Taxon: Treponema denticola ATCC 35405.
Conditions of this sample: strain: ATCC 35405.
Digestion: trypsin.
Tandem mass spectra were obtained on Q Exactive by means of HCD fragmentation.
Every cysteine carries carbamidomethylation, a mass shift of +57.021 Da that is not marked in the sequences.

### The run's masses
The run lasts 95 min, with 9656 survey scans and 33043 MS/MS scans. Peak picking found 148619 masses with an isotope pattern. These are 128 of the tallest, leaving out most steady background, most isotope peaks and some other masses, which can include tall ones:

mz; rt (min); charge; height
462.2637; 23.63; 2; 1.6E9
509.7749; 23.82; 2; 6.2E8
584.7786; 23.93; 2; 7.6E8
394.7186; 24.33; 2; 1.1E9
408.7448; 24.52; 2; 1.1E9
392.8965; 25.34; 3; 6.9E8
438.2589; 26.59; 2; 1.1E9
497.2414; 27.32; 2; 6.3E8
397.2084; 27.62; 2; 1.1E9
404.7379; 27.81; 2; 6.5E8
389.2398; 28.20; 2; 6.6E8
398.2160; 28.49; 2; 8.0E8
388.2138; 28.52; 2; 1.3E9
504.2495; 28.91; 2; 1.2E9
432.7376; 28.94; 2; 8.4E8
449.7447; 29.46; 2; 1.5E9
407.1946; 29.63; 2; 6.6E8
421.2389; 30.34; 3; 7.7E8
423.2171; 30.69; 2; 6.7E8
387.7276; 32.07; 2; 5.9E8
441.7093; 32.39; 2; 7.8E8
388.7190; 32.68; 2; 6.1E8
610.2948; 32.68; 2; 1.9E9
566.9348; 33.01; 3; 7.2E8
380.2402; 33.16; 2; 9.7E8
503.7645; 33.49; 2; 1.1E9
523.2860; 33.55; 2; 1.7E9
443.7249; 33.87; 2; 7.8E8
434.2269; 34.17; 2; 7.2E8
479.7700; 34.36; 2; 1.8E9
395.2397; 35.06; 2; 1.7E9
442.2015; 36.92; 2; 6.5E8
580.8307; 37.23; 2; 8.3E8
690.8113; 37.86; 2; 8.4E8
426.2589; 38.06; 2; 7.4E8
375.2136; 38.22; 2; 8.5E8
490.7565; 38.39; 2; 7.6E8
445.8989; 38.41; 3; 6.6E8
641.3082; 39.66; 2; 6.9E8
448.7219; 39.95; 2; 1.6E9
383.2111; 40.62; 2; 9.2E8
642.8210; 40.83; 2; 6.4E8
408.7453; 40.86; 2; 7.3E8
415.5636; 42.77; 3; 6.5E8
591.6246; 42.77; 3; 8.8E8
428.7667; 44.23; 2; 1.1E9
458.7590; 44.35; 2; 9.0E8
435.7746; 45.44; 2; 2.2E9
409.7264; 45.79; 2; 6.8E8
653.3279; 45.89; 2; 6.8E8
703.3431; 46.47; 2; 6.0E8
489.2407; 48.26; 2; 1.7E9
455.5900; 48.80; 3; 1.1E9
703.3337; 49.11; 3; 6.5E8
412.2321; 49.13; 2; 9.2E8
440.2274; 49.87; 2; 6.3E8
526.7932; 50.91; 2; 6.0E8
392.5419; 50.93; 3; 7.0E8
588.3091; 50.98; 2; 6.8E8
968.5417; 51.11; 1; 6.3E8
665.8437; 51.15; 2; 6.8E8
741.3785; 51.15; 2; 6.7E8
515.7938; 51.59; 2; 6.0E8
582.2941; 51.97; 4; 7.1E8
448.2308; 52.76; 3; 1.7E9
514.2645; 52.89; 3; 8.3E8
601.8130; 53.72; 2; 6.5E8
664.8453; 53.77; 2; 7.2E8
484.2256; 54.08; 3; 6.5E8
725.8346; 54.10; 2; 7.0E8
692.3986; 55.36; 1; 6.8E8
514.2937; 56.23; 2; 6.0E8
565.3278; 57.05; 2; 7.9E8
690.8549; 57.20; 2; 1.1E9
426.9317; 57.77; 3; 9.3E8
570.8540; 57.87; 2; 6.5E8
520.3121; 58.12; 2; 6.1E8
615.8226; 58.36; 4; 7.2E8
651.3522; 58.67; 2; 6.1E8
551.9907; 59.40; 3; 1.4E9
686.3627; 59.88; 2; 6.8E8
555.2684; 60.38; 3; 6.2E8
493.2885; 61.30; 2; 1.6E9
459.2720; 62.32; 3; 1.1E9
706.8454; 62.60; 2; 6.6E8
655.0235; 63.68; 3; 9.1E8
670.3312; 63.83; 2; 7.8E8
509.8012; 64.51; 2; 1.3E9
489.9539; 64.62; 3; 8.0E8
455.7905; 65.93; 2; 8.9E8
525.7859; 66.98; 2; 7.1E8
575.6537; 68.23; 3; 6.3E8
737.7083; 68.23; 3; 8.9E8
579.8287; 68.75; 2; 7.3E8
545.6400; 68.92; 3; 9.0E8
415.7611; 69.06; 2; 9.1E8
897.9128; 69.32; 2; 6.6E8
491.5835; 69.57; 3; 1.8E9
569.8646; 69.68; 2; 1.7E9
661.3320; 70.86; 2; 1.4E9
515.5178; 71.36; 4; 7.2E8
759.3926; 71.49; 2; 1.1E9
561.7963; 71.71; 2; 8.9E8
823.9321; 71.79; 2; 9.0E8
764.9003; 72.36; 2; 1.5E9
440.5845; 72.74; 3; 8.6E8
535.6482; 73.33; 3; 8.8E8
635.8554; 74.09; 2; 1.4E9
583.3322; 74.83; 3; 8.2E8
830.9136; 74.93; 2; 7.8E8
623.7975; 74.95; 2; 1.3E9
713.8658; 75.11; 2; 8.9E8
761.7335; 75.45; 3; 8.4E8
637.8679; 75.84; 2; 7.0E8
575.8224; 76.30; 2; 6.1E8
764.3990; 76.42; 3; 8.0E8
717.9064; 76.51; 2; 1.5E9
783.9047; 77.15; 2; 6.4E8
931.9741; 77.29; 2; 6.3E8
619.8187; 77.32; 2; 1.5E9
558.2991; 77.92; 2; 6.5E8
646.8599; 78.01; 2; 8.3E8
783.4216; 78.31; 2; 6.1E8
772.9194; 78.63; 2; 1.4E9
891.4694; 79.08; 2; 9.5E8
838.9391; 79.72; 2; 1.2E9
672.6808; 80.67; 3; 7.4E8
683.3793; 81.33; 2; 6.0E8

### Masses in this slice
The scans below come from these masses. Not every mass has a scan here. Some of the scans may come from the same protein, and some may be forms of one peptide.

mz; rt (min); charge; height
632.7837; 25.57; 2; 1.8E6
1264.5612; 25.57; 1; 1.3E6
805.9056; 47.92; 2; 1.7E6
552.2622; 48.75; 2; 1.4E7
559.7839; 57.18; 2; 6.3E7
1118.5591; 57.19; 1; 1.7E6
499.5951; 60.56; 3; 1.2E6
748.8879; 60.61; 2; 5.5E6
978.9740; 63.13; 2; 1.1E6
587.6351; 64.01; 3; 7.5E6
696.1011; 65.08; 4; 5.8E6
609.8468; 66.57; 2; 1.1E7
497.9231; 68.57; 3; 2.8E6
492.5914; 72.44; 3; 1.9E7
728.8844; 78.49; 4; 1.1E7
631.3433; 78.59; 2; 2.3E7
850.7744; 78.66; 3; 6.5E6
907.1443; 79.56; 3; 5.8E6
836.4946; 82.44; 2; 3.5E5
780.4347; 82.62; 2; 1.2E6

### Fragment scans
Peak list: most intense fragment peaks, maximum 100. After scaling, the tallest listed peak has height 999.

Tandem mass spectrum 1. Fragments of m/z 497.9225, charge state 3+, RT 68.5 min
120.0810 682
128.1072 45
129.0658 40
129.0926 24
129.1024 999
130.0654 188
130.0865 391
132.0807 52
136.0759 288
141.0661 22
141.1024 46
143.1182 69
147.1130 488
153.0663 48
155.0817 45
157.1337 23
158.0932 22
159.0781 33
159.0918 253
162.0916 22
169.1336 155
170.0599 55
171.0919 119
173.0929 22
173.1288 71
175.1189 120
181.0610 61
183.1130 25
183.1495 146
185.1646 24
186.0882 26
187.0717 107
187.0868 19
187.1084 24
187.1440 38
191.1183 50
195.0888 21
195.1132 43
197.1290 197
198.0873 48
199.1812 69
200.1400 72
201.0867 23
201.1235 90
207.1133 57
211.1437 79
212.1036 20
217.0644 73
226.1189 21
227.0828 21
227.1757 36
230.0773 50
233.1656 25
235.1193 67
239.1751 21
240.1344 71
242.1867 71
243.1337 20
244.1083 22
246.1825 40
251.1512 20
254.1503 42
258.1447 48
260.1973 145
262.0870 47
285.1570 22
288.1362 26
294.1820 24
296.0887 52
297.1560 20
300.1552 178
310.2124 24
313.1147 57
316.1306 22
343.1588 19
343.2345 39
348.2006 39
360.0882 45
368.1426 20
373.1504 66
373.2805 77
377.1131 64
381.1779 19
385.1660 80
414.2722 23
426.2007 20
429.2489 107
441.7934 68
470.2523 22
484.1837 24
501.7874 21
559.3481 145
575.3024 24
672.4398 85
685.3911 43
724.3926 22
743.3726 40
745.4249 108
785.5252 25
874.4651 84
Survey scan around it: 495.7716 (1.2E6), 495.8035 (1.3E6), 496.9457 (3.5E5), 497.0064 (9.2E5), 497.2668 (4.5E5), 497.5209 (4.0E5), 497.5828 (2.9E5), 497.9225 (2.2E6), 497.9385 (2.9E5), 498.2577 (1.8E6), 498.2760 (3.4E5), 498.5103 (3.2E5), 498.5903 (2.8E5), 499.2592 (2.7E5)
What each peak is: {"129.1024": "y1-H2O", "147.1130": "y1", "130.0865": "y1-NH3", "159.0918": "imm(W)", "300.1552": "int GEL", "260.1973": "y2", "559.3481": "y5", "745.4249": "y6", "874.4651": "y7", "373.2805": "y3", "242.1867": "y2-H2O", "373.1504": "int EWG", "377.1131": "b3", "313.1147": "b3-CH4SO", "198.0873": "b2-CH4SO", "262.0870": "b2", "360.0882": "b3-NH3", "187.1440": "y3++", "501.7874": "y8++", "426.2007": "b4-CH4SO", "343.1588": "int NDL"}
Peptide: M[Oxidation]NDLKEWGELLK
Match probability: 99%

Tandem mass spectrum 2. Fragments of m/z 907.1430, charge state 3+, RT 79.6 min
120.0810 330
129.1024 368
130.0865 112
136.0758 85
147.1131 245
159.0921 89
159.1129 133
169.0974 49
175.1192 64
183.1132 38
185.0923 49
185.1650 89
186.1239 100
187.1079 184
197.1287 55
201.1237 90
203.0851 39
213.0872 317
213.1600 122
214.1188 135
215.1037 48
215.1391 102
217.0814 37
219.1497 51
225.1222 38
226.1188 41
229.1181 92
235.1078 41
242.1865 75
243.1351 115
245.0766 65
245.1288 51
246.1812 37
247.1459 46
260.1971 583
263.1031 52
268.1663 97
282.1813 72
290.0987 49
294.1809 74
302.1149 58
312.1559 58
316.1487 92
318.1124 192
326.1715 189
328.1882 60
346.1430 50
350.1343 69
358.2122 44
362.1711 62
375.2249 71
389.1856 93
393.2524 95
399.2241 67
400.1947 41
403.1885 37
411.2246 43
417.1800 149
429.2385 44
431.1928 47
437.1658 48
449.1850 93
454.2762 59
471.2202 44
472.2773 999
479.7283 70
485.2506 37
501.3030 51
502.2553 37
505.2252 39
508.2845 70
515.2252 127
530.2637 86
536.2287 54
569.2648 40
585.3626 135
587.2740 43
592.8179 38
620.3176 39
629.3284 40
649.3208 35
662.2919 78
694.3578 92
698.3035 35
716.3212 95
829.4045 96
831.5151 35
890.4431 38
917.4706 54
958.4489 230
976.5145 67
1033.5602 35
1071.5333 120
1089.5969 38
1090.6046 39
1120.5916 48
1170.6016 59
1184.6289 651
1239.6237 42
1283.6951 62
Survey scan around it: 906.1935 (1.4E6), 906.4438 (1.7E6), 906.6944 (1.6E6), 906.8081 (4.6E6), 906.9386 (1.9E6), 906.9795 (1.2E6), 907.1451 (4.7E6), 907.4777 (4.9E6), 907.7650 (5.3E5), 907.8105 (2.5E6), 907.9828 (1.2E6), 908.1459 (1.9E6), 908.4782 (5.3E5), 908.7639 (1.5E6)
What each peak is: {"472.2773": "y4", "260.1971": "y2", "129.1024": "y1-H2O", "120.0810": "imm(F)", "147.1131": "y1", "958.4489": "b8", "326.1715": "int IPD", "585.3626": "y5", "1071.5333": "b9", "130.0865": "y1-NH3", "829.4045": "b7", "716.3212": "b6", "316.1487": "int SVE", "242.1865": "y2-H2O", "375.2249": "y3", "479.7283": "b8++", "350.1343": "int SDF", "362.1711": "int DFV", "1170.6016": "b10", "290.0987": "int SSD", "437.1658": "int SSDF", "1120.5916": "y10", "429.2385": "int EIVS", "471.2202": "b8-NH3++", "587.2740": "b5", "1239.6237": "b11-H2O", "235.1078": "b4-NH3++", "226.1188": "b2-NH3", "569.2648": "b5-H2O", "620.3176": "b11-H2O++", "1033.5602": "y9"}
Peptide: NKENTEIEIVSVELSSDFVIPDLK with an M+1 precursor
Match probability: 99%

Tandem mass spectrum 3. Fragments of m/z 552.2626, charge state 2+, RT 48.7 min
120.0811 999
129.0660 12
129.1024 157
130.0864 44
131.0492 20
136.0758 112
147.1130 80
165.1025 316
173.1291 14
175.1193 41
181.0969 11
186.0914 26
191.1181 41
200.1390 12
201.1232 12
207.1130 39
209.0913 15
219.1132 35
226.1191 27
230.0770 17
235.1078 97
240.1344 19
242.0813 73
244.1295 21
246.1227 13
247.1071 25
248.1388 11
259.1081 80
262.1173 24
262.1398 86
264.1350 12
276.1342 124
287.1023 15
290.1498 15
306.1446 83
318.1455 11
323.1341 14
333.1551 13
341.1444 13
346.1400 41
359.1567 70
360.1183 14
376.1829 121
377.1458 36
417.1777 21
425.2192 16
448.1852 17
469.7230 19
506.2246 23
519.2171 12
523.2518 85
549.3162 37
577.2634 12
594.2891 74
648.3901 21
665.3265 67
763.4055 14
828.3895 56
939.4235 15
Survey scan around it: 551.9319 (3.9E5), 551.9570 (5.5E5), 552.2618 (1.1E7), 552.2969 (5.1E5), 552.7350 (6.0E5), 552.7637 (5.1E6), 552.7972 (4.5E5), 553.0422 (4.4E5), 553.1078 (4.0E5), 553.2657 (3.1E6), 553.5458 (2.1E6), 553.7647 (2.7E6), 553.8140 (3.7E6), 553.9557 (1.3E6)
What each peak is: {"120.0811": "imm(F)", "129.1024": "y1-H2O", "276.1342": "b2", "376.1829": "y3", "136.0758": "imm(Y)", "235.1078": "int YA", "262.1398": "y2", "523.2518": "y4", "306.1446": "int YAA", "147.1130": "y1", "259.1081": "b2-NH3", "594.2891": "y5", "359.1567": "y3-NH3", "665.3265": "y6", "828.3895": "y7", "130.0864": "y1-NH3", "191.1181": "int AF-CO", "207.1130": "int YA-CO", "377.1458": "int FND", "219.1132": "int AF", "262.1173": "int FN", "506.2246": "y4-NH3", "244.1295": "y2-H2O", "469.7230": "y8-H2O++", "230.0770": "int ND", "448.1852": "int AFND", "290.1498": "int AAF", "939.4235": "y8-NH3", "333.1551": "int AFN", "577.2634": "y5-NH3", "248.1388": "a2"}
Peptide: FQYAAFNDK
Match probability: 99%

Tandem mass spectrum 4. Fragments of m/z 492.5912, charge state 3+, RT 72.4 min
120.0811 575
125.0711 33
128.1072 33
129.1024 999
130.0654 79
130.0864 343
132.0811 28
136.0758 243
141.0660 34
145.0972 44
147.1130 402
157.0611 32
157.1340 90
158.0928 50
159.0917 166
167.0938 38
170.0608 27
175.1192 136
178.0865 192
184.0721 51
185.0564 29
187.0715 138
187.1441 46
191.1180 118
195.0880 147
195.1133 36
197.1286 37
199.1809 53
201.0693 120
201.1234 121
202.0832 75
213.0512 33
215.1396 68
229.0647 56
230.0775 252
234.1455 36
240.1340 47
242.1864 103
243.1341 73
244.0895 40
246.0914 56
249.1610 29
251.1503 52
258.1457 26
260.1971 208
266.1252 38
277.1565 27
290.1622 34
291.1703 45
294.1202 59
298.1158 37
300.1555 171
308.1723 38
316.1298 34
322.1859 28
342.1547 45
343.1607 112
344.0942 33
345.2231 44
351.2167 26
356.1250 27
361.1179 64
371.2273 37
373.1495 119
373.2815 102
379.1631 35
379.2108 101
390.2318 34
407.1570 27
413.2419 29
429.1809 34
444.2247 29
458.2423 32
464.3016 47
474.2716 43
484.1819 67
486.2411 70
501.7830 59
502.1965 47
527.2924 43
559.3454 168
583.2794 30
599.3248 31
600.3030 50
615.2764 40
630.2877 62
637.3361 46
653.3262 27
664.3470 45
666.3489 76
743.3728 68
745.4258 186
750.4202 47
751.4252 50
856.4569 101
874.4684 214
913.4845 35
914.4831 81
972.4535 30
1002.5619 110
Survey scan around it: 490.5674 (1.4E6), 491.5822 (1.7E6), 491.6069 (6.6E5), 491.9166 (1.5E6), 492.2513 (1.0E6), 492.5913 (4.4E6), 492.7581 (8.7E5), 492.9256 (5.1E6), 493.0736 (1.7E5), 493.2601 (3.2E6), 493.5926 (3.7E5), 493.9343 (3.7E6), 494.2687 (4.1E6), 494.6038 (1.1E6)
Compared with scan 1, this peptide measures about 15.99 Da lighter. The peaks in common include scan 1's y1, y2, y3, y3++, y5, y6, y7 and y8++. Shifted by that mass: scan 1's b2 to 246.0914, b3 to 361.1179.
What each peak is: {"129.1024": "y1-H2O", "147.1130": "y1", "130.0864": "y1-NH3", "874.4684": "y7", "260.1971": "y2", "745.4258": "y6", "300.1555": "int GEL", "559.3454": "y5", "159.0917": "imm(W)", "373.1495": "int EWG", "343.1607": "int NDL", "1002.5619": "y8", "242.1864": "y2-H2O", "373.2815": "y3", "856.4569": "y7-H2O", "361.1179": "b3", "501.7830": "y8++", "246.0914": "b2", "229.0647": "b2-NH3", "502.1965": "int EWGE", "187.1441": "y3++", "664.3470": "y11-NH3++", "371.2273": "int LKE", "344.0942": "b3-NH3", "444.2247": "int KEW", "413.2419": "int GELL"}
Peptide: MNDLKEWGELLK
Match probability: 99%

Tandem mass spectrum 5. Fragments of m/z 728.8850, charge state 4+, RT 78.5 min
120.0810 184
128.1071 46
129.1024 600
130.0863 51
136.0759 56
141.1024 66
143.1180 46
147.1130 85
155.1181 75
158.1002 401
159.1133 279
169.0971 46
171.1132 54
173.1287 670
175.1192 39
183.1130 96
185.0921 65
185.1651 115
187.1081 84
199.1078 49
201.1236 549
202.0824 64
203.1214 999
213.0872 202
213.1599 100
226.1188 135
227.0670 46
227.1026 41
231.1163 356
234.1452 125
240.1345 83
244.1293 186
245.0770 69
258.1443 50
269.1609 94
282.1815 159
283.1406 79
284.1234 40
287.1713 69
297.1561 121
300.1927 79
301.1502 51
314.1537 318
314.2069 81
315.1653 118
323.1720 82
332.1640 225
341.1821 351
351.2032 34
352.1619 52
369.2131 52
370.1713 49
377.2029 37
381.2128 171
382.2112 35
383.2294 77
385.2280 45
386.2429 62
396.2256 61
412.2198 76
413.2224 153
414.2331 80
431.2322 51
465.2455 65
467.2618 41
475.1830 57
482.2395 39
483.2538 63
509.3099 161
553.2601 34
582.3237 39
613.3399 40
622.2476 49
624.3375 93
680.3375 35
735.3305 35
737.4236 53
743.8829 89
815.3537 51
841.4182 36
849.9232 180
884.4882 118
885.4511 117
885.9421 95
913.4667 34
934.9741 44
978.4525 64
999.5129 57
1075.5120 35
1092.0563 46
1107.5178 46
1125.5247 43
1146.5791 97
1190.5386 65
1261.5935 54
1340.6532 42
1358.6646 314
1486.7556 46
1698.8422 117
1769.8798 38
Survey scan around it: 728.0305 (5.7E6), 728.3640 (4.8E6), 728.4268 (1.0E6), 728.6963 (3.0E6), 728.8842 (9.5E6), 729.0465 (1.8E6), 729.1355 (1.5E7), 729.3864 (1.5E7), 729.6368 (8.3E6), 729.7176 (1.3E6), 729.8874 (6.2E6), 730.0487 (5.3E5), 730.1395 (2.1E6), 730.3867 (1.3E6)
What each peak is: {"203.1214": "a2", "129.1024": "y1-H2O", "231.1163": "b2", "341.1821": "int PDK", "314.1537": "b3-H2O", "1358.6646": "y11", "332.1640": "b3", "244.1293": "int SVG", "120.0810": "imm(F)", "849.9232": "y14++", "381.2128": "y3", "509.3099": "y4", "282.1815": "int VTV-H2O", "413.2224": "b4-H2O", "226.1188": "int SVG-H2O", "234.1452": "y2", "884.4882": "y7", "315.1653": "int GGSI", "885.4511": "y15++", "1698.8422": "y14", "1146.5791": "y9", "624.3375": "y5", "743.8829": "y12++", "147.1130": "y1", "240.1345": "int GSI-H2O", "314.2069": "int TVL", "300.1927": "int VTV", "412.2198": "int APDK", "202.0824": "int GGS", "999.5129": "y8", "475.1830": "int PDFD", "737.4236": "y6", "369.2131": "y6++", "301.1502": "int SVGG", "431.2322": "b4", "130.0863": "y1-NH3", "258.1443": "int GSI", "622.2476": "int PDFDF", "1092.0563": "y20++", "1486.7556": "y12", "934.9741": "y16++", "1340.6532": "y11-H2O", "284.1234": "int APD", "613.3399": "b6-H2O", "1769.8798": "y15", "841.4182": "y14-NH3++", "735.3305": "int PDFDFL", "553.2601": "int PDKPD"}
Peptide: MVTVLSVGGSIVAPDKPDFDFLDKFSK
Match probability: 99%

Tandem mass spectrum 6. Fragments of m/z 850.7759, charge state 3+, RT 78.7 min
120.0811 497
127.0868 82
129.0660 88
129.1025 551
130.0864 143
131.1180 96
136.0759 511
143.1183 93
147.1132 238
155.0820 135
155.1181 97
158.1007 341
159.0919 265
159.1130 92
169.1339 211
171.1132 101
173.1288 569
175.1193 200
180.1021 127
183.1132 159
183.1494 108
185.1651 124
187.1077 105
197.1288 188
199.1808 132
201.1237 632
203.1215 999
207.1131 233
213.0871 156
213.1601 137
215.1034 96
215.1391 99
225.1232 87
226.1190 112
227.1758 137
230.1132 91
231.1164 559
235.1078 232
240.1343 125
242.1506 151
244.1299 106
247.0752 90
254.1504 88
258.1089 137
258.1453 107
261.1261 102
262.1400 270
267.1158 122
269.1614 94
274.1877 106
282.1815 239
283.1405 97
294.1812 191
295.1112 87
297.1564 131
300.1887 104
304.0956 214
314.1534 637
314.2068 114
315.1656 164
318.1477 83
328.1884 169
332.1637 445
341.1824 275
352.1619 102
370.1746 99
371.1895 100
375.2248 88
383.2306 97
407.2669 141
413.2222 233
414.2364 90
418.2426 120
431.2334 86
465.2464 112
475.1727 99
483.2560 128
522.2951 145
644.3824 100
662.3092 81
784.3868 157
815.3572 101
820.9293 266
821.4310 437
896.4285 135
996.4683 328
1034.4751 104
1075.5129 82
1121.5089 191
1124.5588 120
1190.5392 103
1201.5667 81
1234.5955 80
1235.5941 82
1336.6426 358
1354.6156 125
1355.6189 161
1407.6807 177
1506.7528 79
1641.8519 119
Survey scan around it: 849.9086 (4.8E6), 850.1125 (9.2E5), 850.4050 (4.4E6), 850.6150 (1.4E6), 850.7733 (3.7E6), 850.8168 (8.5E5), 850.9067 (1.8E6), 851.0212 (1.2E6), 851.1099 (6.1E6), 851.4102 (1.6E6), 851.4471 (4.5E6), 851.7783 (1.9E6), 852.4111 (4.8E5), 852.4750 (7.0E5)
Compared with scan 5, this peptide measures about 362.21 Da lighter. Shared peaks include scan 5's b2, b3, b4 and y1. Moved by the same mass: scan 5's y5 to 262.1400 (y2 here), y6 to 375.2248 (y3 here), y7 to 522.2951 (y4 here), y9 to 784.3868 (y6 here), y11 to 996.4683 (y8 here).
What each peak is: {"203.1215": "a2", "314.1534": "b3-H2O", "231.1164": "b2", "129.1025": "y1-H2O", "120.0811": "imm(F)", "332.1637": "b3", "1336.6426": "y11", "996.4683": "y8", "341.1824": "int PDK", "262.1400": "y2", "147.1132": "y1", "413.2222": "b4-H2O", "1407.6807": "y12", "315.1656": "int GGSI", "784.3868": "y6", "522.2951": "y4", "130.0864": "y1-NH3", "240.1343": "int GSI-H2O", "1124.5588": "y9", "314.2068": "int TVL", "258.1453": "int GSI", "244.1299": "y2-H2O", "375.2248": "y3", "431.2334": "b4", "1506.7528": "y13"}
Peptide: MVTVLSVGGSIVAPDKPDFDFLDK
Match probability: 99%

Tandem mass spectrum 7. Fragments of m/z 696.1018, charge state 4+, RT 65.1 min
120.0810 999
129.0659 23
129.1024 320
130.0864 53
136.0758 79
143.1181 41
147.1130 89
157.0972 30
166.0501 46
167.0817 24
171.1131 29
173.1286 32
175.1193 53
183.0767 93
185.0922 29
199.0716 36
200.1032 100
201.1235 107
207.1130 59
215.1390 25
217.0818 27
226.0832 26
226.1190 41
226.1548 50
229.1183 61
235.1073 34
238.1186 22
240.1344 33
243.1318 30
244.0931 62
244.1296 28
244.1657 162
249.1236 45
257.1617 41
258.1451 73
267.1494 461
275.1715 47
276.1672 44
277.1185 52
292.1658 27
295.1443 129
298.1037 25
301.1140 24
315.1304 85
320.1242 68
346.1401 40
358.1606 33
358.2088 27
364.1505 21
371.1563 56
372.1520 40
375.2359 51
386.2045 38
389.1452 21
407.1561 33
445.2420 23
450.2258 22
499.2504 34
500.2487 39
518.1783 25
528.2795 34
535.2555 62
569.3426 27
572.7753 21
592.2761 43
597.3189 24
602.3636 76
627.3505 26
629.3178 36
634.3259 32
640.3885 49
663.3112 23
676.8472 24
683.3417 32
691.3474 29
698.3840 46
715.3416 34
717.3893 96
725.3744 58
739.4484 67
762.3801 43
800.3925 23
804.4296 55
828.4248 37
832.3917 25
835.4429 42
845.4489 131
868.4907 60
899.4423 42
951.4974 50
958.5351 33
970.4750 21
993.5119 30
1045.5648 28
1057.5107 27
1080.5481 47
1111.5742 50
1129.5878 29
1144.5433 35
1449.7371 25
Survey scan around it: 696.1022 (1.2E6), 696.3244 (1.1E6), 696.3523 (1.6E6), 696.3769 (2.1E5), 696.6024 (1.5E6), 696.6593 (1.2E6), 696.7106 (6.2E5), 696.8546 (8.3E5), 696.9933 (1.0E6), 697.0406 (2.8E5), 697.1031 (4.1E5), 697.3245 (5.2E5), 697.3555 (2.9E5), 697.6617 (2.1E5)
What each peak is: {"120.0810": "imm(F)", "129.1024": "y1-H2O", "200.1032": "b2", "183.0767": "b2-NH3", "147.1130": "y1", "315.1304": "b3", "136.0758": "imm(Y)", "258.1451": "y2-NH3", "535.2555": "y4", "725.3744": "y13++", "371.1563": "int PSAD", "804.4296": "y7", "130.0864": "y1-NH3", "951.4974": "y8", "275.1715": "y2", "257.1617": "y2-H2O", "372.1520": "int NEGA", "386.2045": "y3-H2O", "499.2504": "int PSADK", "358.1606": "int DIE", "634.3259": "y5", "298.1037": "b3-NH3", "1449.7371": "y13", "301.1140": "int NEG", "676.8472": "y12++"}
Peptide: AQDIEYKNEGALPSADKFGLVMEQK
Match probability: 90%

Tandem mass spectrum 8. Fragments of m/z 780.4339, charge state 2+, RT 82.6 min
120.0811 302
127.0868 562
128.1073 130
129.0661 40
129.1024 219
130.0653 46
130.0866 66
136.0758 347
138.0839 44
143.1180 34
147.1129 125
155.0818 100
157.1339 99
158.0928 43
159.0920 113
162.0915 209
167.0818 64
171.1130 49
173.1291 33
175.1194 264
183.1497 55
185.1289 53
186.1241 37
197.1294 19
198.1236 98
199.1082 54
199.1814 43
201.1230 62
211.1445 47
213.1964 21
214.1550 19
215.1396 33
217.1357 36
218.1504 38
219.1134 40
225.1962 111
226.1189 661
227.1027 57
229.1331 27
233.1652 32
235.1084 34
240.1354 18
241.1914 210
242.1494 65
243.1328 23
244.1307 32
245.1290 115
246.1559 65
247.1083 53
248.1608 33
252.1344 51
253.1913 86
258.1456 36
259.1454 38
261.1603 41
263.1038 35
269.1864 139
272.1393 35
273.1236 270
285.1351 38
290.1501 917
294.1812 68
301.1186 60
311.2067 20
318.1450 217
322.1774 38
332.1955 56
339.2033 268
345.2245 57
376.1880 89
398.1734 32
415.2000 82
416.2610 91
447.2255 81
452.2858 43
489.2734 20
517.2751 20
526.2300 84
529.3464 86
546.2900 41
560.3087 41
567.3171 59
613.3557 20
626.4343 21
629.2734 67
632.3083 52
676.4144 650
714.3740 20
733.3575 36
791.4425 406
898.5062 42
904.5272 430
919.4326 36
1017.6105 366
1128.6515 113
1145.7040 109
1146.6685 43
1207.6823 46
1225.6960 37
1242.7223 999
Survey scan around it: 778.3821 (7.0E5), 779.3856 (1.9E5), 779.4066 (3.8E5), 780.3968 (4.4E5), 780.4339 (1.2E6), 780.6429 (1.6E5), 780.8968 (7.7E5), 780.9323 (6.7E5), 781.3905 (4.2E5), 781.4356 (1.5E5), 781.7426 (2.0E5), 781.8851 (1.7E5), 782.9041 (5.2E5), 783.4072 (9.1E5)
What each peak is: {"1242.7223": "y11", "290.1501": "a2", "226.1189": "int PQ", "676.4144": "y6", "127.0868": "a1", "904.5272": "y8", "791.4425": "y7", "1017.6105": "y9", "136.0758": "imm(Y)", "120.0811": "imm(F)", "339.2033": "int PQL", "175.1194": "y1", "318.1450": "b2", "1128.6515": "y10-NH3", "155.0818": "b1", "157.1339": "int LA-CO", "198.1236": "int PQ-CO", "416.2610": "y4", "376.1880": "int IDF", "529.3464": "y5", "526.2300": "b4-NH3", "415.2000": "b3", "447.2255": "int DFLA", "246.1559": "y2", "242.1494": "int QL", "301.1186": "b2-NH3", "567.3171": "int PQLID", "345.2245": "y3", "332.1955": "int FLA", "185.1289": "int LA", "171.1130": "int AV", "452.2858": "int PQLI", "158.0928": "y1-NH3", "261.1603": "int FL", "1225.6960": "y11-NH3", "263.1038": "int DF", "235.1084": "int DF-CO", "143.1180": "int AV-CO", "398.1734": "b3-NH3", "233.1652": "int FL-CO", "229.1331": "y2-NH3", "489.2734": "int LIDF", "613.3557": "y11-NH3++", "214.1550": "int QL-CO"}
Peptide: [Delta:H(2)C(2)]-QYPQLIDFLAVAR
Match probability: 90%

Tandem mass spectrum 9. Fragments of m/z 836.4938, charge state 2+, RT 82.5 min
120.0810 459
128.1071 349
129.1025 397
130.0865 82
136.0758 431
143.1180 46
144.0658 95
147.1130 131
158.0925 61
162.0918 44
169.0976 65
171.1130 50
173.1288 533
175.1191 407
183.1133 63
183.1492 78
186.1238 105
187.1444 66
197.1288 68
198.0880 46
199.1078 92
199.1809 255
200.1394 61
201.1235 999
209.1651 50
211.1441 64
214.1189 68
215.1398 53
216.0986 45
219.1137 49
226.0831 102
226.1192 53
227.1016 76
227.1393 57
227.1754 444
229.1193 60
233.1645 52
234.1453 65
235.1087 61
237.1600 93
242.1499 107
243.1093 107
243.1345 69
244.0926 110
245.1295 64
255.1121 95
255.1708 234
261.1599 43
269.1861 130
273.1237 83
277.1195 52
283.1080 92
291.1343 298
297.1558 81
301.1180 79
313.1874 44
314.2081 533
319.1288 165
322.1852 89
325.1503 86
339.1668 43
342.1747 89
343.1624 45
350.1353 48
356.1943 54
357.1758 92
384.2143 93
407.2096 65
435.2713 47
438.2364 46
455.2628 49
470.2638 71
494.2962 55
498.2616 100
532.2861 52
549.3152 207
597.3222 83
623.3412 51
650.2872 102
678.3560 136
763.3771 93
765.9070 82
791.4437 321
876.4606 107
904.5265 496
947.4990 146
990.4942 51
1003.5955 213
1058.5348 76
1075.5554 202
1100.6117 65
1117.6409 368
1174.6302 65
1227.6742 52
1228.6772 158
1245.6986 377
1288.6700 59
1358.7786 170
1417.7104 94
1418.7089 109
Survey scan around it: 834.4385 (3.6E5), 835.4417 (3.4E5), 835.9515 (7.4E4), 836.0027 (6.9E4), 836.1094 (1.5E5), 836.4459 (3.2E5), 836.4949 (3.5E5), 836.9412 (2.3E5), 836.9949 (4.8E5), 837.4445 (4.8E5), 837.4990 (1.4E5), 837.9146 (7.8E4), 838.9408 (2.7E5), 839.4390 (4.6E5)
What each peak is: {"201.1235": "b2", "314.2081": "b3", "173.1288": "a2", "904.5265": "y7", "120.0810": "imm(F)", "227.1754": "int LL", "175.1191": "y1", "1245.6986": "y10", "1117.6409": "y9", "791.4437": "y6", "199.1809": "int LL-CO", "1003.5955": "y8", "549.3152": "y4", "1358.7786": "y11", "1228.6772": "y10-NH3", "678.3560": "y5", "244.0926": "int EN", "243.1093": "int QN", "242.1499": "int IQ", "186.1238": "int NV-CO", "226.0831": "int EN-H2O", "357.1758": "int LEN", "342.1747": "int QNV", "322.1852": "y2", "470.2638": "int ILEN", "243.1345": "int LE", "214.1189": "int NV", "1100.6117": "y9-NH3", "183.1133": "b2-H2O", "158.0925": "y1-NH3", "356.1943": "int IQN", "215.1398": "int LE-CO", "1227.6742": "y10-H2O", "233.1645": "int LF-CO", "532.2861": "y4-NH3", "455.2628": "int IQNV", "435.2713": "y3", "216.0986": "int EN-CO", "339.1668": "int LEN-H2O", "261.1599": "int LF"}
Peptide: SLLIQNVILENLFR
Match probability: 99%

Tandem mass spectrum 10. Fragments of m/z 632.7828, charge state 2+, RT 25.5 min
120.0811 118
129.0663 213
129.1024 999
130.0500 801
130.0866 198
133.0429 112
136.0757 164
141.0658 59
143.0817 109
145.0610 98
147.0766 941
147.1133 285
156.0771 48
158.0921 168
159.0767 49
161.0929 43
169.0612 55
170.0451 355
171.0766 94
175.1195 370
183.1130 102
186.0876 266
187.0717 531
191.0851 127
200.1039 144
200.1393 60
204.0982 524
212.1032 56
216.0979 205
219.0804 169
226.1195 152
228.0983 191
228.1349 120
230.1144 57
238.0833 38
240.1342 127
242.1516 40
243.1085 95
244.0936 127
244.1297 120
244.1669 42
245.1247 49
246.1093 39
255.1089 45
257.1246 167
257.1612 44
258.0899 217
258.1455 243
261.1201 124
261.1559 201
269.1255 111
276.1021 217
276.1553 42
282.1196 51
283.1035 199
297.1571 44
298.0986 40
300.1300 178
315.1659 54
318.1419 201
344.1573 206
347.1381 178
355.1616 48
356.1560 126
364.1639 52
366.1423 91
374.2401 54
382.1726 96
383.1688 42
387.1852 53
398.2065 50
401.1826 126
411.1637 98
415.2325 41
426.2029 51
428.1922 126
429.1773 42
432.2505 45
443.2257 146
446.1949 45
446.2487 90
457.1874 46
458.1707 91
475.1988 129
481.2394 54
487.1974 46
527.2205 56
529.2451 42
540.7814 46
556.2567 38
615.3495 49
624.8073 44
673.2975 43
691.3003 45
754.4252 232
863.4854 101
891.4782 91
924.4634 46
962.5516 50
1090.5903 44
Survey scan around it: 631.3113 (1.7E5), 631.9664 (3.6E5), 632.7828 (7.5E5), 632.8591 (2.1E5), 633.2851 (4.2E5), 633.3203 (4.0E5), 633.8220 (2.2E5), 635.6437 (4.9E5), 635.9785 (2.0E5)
What each peak is: {"147.0766": "y1", "130.0500": "y1-NH3", "187.0717": "y2-NH3", "204.0982": "y2", "186.0876": "y2-H2O", "276.1021": "b3", "258.0899": "b3-H2O", "129.0663": "y1-H2O", "344.1573": "int SGAQ", "216.0979": "int SGA", "318.1419": "y4", "228.0983": "int SGT-H2O", "300.1300": "y4-H2O", "347.1381": "b4", "219.0804": "b2", "257.1246": "int GAQ", "226.1195": "int VSG-H2O", "475.1988": "b5", "244.0936": "y3-NH3", "191.0851": "a2", "261.1201": "y3", "244.1297": "int VSG", "243.1085": "y3-H2O", "458.1707": "b5-NH3", "315.1659": "int QVS", "457.1874": "b5-H2O", "691.3003": "y8", "297.1571": "int QVS-H2O", "673.2975": "y8-H2O", "429.1773": "y5-NH3", "246.1093": "int SGT", "556.2567": "b6-H2O"}
Peptide: MSGAQVSGTQGGGQ
Match probability: 99%

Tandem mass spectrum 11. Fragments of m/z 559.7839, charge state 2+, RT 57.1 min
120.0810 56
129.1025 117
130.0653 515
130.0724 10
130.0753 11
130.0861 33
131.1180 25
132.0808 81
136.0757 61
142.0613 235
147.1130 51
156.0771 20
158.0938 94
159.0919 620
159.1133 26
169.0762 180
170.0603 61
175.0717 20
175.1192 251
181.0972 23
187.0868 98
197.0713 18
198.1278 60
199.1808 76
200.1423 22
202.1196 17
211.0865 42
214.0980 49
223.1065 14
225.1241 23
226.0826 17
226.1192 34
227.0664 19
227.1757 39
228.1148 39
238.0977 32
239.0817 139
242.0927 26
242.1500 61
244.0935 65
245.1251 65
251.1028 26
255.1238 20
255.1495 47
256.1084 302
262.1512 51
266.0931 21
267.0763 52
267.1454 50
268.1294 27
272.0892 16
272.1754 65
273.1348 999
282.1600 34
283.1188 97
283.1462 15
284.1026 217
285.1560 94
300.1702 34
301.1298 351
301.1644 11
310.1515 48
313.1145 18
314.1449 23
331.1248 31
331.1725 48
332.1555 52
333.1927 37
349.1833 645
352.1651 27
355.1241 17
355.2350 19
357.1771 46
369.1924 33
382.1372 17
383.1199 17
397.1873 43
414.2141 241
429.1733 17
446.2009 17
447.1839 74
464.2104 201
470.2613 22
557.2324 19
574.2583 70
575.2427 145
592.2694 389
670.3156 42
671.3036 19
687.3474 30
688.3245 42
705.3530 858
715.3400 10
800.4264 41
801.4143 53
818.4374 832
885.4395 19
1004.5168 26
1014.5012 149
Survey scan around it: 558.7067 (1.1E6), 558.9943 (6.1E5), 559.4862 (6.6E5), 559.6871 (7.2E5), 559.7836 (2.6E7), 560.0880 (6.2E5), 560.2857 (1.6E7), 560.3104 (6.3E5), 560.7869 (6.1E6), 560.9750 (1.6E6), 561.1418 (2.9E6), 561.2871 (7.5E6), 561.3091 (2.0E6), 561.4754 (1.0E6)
What each peak is: {"273.1348": "a2", "705.3530": "y6", "818.4374": "y7", "349.1833": "y3", "159.0919": "imm(W)", "592.2694": "y5", "301.1298": "b2", "175.1192": "y1", "414.2141": "b3", "284.1026": "b2-NH3", "464.2104": "y4", "575.2427": "y5-NH3", "283.1188": "b2-H2O", "158.0938": "y1-NH3", "199.1808": "int LL-CO", "447.1839": "y4-NH3", "574.2583": "y5-H2O", "245.1251": "y2-NH3", "244.0935": "int QD", "272.1754": "int WL-CO", "242.1500": "int LQ", "801.4143": "y7-NH3", "332.1555": "y3-NH3", "262.1512": "y2", "331.1725": "y3-H2O", "357.1771": "int LQD", "397.1873": "b3-NH3", "688.3245": "y6-NH3", "800.4264": "y7-H2O", "227.1757": "int LL", "300.1702": "int WL", "331.1248": "int QDS", "687.3474": "y6-H2O", "1004.5168": "y8", "470.2613": "int LLQD", "175.0717": "int SS", "355.2350": "int LLQ", "313.1145": "int QDS-H2O", "446.2009": "y4-H2O"}
Peptide: NWLLQDSSR
Match probability: 99%

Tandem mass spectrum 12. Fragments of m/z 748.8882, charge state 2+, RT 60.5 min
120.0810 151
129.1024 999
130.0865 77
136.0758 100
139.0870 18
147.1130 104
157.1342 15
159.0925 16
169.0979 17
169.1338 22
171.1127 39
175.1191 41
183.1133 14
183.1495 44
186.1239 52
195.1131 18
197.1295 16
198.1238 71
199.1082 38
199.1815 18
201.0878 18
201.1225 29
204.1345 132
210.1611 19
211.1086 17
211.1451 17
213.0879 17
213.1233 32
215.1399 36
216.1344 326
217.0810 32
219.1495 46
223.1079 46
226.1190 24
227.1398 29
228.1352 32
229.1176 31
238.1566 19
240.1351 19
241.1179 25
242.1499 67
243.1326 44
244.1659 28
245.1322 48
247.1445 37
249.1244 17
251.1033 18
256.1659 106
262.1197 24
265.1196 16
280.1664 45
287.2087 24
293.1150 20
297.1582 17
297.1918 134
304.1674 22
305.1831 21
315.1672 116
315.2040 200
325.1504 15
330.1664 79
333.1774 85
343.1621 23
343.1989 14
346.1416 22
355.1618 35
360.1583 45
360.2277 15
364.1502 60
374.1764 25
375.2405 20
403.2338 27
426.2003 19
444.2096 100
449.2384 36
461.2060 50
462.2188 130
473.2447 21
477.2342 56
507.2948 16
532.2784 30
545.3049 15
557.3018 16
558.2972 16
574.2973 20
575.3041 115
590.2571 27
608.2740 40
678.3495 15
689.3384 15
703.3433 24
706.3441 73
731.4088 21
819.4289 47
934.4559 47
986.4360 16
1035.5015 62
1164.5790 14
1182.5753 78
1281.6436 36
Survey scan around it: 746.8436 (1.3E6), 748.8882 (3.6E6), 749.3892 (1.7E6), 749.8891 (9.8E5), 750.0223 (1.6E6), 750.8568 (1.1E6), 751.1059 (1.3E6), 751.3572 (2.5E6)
What each peak is: {"129.1024": "y1-H2O", "216.1344": "b2", "315.2040": "b3", "120.0810": "imm(F)", "297.1918": "b3-H2O", "204.1345": "y2", "462.2188": "y4", "315.1672": "y3-H2O", "575.3041": "y5", "147.1130": "y1", "444.2096": "y4-H2O", "333.1774": "y3", "330.1664": "int TDL", "1182.5753": "y10", "130.0865": "y1-NH3", "706.3441": "y6", "198.1238": "b2-H2O", "1035.5015": "y9", "364.1502": "int FTD", "477.2342": "int FTDL", "186.1239": "y2-H2O", "461.2060": "int TDLM", "245.1322": "int LM", "819.4289": "y7", "934.4559": "y8", "219.1495": "int VF-CO", "360.1583": "int DLM", "243.1326": "int IE", "199.1082": "b2-NH3", "247.1445": "int VF", "215.1399": "int IE-CO", "1281.6436": "y11", "217.0810": "int TD", "229.1176": "int DL", "201.1225": "int DL-CO", "374.1764": "int MIE", "287.2087": "a3", "346.1416": "int FTD-H2O", "473.2447": "int DLMI", "375.2405": "int KVF", "249.1244": "int FT", "545.3049": "b5-H2O", "678.3495": "b6"}
Peptide: SKVFTDLMIEEGK
Match probability: 99%

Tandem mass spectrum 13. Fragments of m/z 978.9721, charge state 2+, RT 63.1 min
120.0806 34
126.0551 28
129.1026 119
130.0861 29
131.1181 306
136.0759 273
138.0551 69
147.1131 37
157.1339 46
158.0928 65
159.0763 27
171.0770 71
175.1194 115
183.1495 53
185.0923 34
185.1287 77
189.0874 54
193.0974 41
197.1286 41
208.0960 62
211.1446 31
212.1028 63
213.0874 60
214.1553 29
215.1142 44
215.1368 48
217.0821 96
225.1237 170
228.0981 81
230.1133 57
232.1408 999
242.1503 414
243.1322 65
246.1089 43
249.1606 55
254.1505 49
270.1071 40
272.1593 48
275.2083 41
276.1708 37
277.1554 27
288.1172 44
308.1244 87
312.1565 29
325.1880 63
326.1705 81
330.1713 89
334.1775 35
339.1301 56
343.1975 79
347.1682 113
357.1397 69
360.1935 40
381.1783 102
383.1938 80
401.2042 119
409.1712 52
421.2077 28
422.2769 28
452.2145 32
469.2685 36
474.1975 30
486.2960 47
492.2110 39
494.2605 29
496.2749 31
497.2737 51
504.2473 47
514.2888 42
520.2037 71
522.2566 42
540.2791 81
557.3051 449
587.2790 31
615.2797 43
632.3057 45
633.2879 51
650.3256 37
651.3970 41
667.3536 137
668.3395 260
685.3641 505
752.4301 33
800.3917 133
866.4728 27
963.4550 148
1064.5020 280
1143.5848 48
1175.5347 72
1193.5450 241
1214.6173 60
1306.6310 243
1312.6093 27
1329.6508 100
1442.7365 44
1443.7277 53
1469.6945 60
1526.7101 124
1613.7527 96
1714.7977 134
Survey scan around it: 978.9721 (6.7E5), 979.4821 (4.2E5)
What each peak is: {"232.1408": "y2", "685.3641": "y6", "557.3051": "y5", "242.1503": "b2", "1064.5020": "y9", "136.0759": "imm(Y)", "668.3395": "y6-NH3", "1306.6310": "y11", "1193.5450": "y10", "225.1237": "b2-NH3", "963.4550": "y8", "667.3536": "y6-H2O", "1714.7977": "y15", "800.3917": "y7", "1526.7101": "y13", "175.1194": "y1", "347.1682": "y3", "1613.7527": "y14", "308.1244": "int SGY", "326.1705": "b3-NH3", "540.2791": "y5-NH3", "228.0981": "int TSG-H2O", "383.1938": "int PIDG", "343.1975": "b3", "1175.5347": "y10-H2O", "171.0770": "int TS-H2O", "243.1322": "int LE", "158.0928": "y1-NH3", "325.1880": "b3-H2O", "212.1028": "int QT-H2O", "1469.6945": "y12", "230.1133": "int QT", "249.1606": "int YL-CO", "189.0874": "int TS", "183.1495": "int PI-CO", "409.1712": "int TSGY", "633.2879": "b6-NH3", "632.3057": "b6-H2O", "215.1142": "y2-NH3", "246.1089": "int TSG", "334.1775": "int GYL", "211.1446": "int PI", "214.1553": "a2", "421.2077": "int SGYL", "277.1554": "int YL"}
Peptide: LQTSGYLETYDQPIDGR with an M+1 precursor
Match probability: 99%

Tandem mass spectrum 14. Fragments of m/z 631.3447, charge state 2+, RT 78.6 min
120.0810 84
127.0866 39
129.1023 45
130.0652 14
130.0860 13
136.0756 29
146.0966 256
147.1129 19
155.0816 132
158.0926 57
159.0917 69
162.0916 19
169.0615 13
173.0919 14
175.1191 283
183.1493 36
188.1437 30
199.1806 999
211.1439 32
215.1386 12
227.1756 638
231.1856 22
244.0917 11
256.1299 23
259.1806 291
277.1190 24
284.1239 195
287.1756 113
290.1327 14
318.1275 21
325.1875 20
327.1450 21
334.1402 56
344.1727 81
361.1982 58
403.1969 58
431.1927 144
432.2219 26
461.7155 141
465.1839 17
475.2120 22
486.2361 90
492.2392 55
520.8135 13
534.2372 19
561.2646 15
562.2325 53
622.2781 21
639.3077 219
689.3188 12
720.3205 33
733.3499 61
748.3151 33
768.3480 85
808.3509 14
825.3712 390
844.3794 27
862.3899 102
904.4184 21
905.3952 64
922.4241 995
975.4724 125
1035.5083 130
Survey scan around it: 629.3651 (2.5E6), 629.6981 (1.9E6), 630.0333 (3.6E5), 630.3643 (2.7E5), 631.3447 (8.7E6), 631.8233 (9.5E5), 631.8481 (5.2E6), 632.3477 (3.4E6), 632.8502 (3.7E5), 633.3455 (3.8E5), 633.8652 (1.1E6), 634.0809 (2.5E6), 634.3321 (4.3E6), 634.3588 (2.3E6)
What each peak is: {"199.1806": "a2", "922.4241": "y7", "227.1756": "b2", "825.3712": "y6", "175.1191": "y1", "639.3077": "y4", "284.1239": "int PGE", "431.1927": "int PGEF", "461.7155": "y7++", "155.0816": "int PG", "1035.5083": "y8", "768.3480": "y5", "120.0810": "imm(F)", "344.1727": "y2-NH3", "159.0917": "imm(W)", "905.3952": "y7-NH3", "361.1982": "y2", "158.0926": "y1-NH3", "334.1402": "int GEF", "492.2392": "y3", "562.2325": "int PGEFM", "127.0866": "int PG-CO", "183.1493": "int IP-CO", "748.3151": "int PGEFMW", "211.1439": "int IP", "277.1190": "int EF", "475.2120": "y3-NH3", "904.4184": "y7-H2O", "318.1275": "int MW", "622.2781": "y4-NH3", "465.1839": "int GEFM", "808.3509": "y6-NH3", "290.1327": "int MW-CO"}
Peptide: LIIPGEFMWR
Match probability: 99%

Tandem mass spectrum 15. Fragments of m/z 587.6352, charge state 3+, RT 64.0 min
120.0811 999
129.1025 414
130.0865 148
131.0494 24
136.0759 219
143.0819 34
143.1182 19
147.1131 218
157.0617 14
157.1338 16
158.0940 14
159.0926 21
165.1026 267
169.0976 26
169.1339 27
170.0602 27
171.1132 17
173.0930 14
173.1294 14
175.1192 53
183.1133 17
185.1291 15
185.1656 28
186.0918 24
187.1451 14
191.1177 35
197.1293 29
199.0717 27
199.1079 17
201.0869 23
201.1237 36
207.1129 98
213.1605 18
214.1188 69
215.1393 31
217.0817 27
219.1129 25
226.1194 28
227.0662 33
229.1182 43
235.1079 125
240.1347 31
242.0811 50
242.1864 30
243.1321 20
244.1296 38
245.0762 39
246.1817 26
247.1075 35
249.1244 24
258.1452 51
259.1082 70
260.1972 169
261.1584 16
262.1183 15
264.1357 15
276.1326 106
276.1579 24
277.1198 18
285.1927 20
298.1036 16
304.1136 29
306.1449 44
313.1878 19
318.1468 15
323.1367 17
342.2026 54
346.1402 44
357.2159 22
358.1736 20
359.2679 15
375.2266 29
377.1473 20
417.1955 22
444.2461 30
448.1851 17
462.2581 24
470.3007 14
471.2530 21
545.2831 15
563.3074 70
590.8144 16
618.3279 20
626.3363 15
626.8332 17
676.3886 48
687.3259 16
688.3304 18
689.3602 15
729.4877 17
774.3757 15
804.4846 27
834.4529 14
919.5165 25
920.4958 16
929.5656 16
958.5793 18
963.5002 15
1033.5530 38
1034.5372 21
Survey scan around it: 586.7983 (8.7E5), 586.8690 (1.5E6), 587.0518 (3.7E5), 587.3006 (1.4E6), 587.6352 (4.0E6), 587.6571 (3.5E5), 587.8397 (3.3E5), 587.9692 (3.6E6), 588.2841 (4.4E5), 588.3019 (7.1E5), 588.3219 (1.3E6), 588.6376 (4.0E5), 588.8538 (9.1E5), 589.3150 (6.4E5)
Against scan 3, the neutral mass is about 657.37 Da heavier. Recurring here: scan 3's b2 and y1. Shifted by that mass: that scan's y2 to 919.5165 (y8 here), y3 to 1033.5530 (y9 here).
What each peak is: {"120.0811": "imm(F)", "129.1025": "y1-H2O", "136.0759": "imm(Y)", "147.1131": "y1", "260.1972": "y2", "130.0865": "y1-NH3", "235.1079": "int YA", "276.1326": "b2", "207.1129": "int YA-CO", "563.3074": "y5", "259.1082": "b2-NH3", "676.3886": "y6", "306.1449": "int YAA", "229.1182": "int DL", "244.1296": "int DK", "1033.5530": "y9", "201.1237": "int DL-CO", "191.1177": "int AF-CO", "143.0819": "int AA", "215.1393": "int IT", "242.1864": "y2-H2O", "444.2461": "y4-H2O", "197.1293": "int IT-H2O", "304.1136": "int TSD", "375.2266": "y3", "804.4846": "y7", "219.1129": "int AF", "919.5165": "y8", "462.2581": "y4", "357.2159": "y3-H2O", "417.1955": "int ITSD", "358.1736": "int NDK", "377.1473": "int FND", "448.1851": "int AFND", "626.8332": "y11++ iso1", "590.8144": "y10++", "262.1183": "int FN", "626.3363": "y11++", "187.1451": "int IT-CO"}
Peptide: FQYAAFNDKITSDLK
Match probability: 99%

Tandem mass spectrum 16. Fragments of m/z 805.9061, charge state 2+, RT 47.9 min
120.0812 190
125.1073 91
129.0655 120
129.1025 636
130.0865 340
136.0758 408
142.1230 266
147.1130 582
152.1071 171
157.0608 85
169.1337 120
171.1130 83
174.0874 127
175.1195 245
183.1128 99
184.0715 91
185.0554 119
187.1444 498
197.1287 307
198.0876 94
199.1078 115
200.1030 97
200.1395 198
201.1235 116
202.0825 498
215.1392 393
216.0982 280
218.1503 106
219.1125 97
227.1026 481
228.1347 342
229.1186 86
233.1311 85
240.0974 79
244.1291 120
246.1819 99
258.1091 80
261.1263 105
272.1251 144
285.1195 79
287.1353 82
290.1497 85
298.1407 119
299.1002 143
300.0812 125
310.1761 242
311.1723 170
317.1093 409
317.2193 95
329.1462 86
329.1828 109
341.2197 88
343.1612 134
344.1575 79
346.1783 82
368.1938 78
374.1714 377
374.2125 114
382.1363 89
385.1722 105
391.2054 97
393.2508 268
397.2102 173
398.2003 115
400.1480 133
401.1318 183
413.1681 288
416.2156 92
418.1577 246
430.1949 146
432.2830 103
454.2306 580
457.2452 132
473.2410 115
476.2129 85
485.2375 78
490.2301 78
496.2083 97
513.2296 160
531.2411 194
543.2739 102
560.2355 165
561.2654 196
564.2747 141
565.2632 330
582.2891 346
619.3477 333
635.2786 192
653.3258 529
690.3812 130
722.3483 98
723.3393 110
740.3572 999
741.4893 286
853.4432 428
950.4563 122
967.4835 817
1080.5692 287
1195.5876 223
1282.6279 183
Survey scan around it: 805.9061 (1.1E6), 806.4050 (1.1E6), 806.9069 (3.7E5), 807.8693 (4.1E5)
What each peak is: {"740.3572": "y7", "967.4835": "y9", "129.1025": "y1-H2O", "147.1130": "y1", "454.2306": "y4", "653.3258": "y6", "202.0825": "int NS", "187.1444": "a2", "853.4432": "y8", "317.1093": "int NSD", "136.0758": "imm(Y)", "215.1392": "b2", "582.2891": "y5", "228.1347": "int IN", "130.0865": "y1-NH3", "565.2632": "y5-NH3", "197.1287": "b2-H2O", "1080.5692": "y10", "216.0982": "int TN", "418.1577": "int TNSD", "310.1761": "y2", "1195.5876": "y11", "200.1395": "int IN-CO", "531.2411": "b5", "1282.6279": "y12", "397.2102": "y3", "311.1723": "b3-H2O", "513.2296": "b5-H2O", "430.1949": "int NSDI", "299.1002": "int NSD-H2O", "564.2747": "y5-H2O", "343.1612": "int DIN", "174.0874": "int NS-CO", "950.4563": "y9-NH3", "201.1235": "int LS", "398.2003": "b4-H2O", "329.1828": "b3", "183.1128": "int LS-H2O", "722.3483": "y7-H2O", "200.1030": "int AQ", "198.0876": "int TN-H2O", "416.2156": "b4", "184.0715": "int NS-H2O", "341.2197": "int INL", "229.1186": "int DI", "287.1353": "int SAQ", "344.1575": "int SAQG"}
Peptide: LTNSDINLSAQGSYK
Match probability: 99%

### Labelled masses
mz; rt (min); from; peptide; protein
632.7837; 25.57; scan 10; MSGAQVSGTQGGGQ; Uncharacterized protein (Q73JU3)
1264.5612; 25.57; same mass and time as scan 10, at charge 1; MSGAQVSGTQGGGQ; Uncharacterized protein (Q73JU3)
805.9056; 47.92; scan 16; LTNSDINLSAQGSYK; Translocation and assembly module TamB C-terminal domain-containing protein (Q73JH5)
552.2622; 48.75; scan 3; FQYAAFNDK; Uncharacterized protein (Q73JU3)
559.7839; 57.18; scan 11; NWLLQDSSR; Uridylate kinase (Q73KY2)
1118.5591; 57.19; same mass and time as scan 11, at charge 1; NWLLQDSSR; Uridylate kinase (Q73KY2)
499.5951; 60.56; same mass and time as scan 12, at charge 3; SKVFTDLMIEEGK; Uncharacterized protein (Q73JU3)
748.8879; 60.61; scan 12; SKVFTDLMIEEGK; Uncharacterized protein (Q73JU3)
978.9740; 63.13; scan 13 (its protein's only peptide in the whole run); LQTSGYLETYDQPIDGR with an M+1 precursor; Transcriptional regulator, PadR family (Q73LK4) (rests on one peptide)
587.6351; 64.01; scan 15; FQYAAFNDKITSDLK; Uncharacterized protein (Q73JU3)
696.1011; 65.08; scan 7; AQDIEYKNEGALPSADKFGLVMEQK; Uncharacterized protein (Q73JU3)
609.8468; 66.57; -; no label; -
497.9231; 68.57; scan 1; M[Oxidation]NDLKEWGELLK; Uncharacterized protein (Q73JU3)
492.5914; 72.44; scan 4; MNDLKEWGELLK; Uncharacterized protein (Q73JU3)
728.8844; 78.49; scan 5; MVTVLSVGGSIVAPDKPDFDFLDKFSK; Uridylate kinase (Q73KY2)
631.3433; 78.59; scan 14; LIIPGEFMWR; Uncharacterized protein (Q73JU3)
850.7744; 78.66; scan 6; MVTVLSVGGSIVAPDKPDFDFLDK; Uridylate kinase (Q73KY2)
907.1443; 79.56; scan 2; NKENTEIEIVSVELSSDFVIPDLK with an M+1 precursor; Uncharacterized protein (Q73JU3)
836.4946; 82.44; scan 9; SLLIQNVILENLFR; Translocation and assembly module TamB C-terminal domain-containing protein (Q73JH5)
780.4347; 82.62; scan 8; [Delta:H(2)C(2)]-QYPQLIDFLAVAR; Uncharacterized protein (Q73JU3)

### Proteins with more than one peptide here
- Scans 1, 2, 3, 4, 7, 8, 10, 12, 14 and 15: 9 peptides of Uncharacterized protein (TDE_2492, Q73JU3). These scans cover residues 50-59, 77-101, 171-209, 226-238, 247-271 and 288-301 of its 301 residues.
- Scans 5, 6 and 11: 3 peptides of Uridylate kinase (TDE_2085, Q73KY2). These scans cover residues 1-27 and 31-39 of its 231 residues.
- Scans 9 and 16: 2 peptides of Translocation and assembly module TamB C-terminal domain-containing protein (TDE_2600, Q73JH5). These scans cover residues 391-405 and 1391-1404 of its 1505 residues.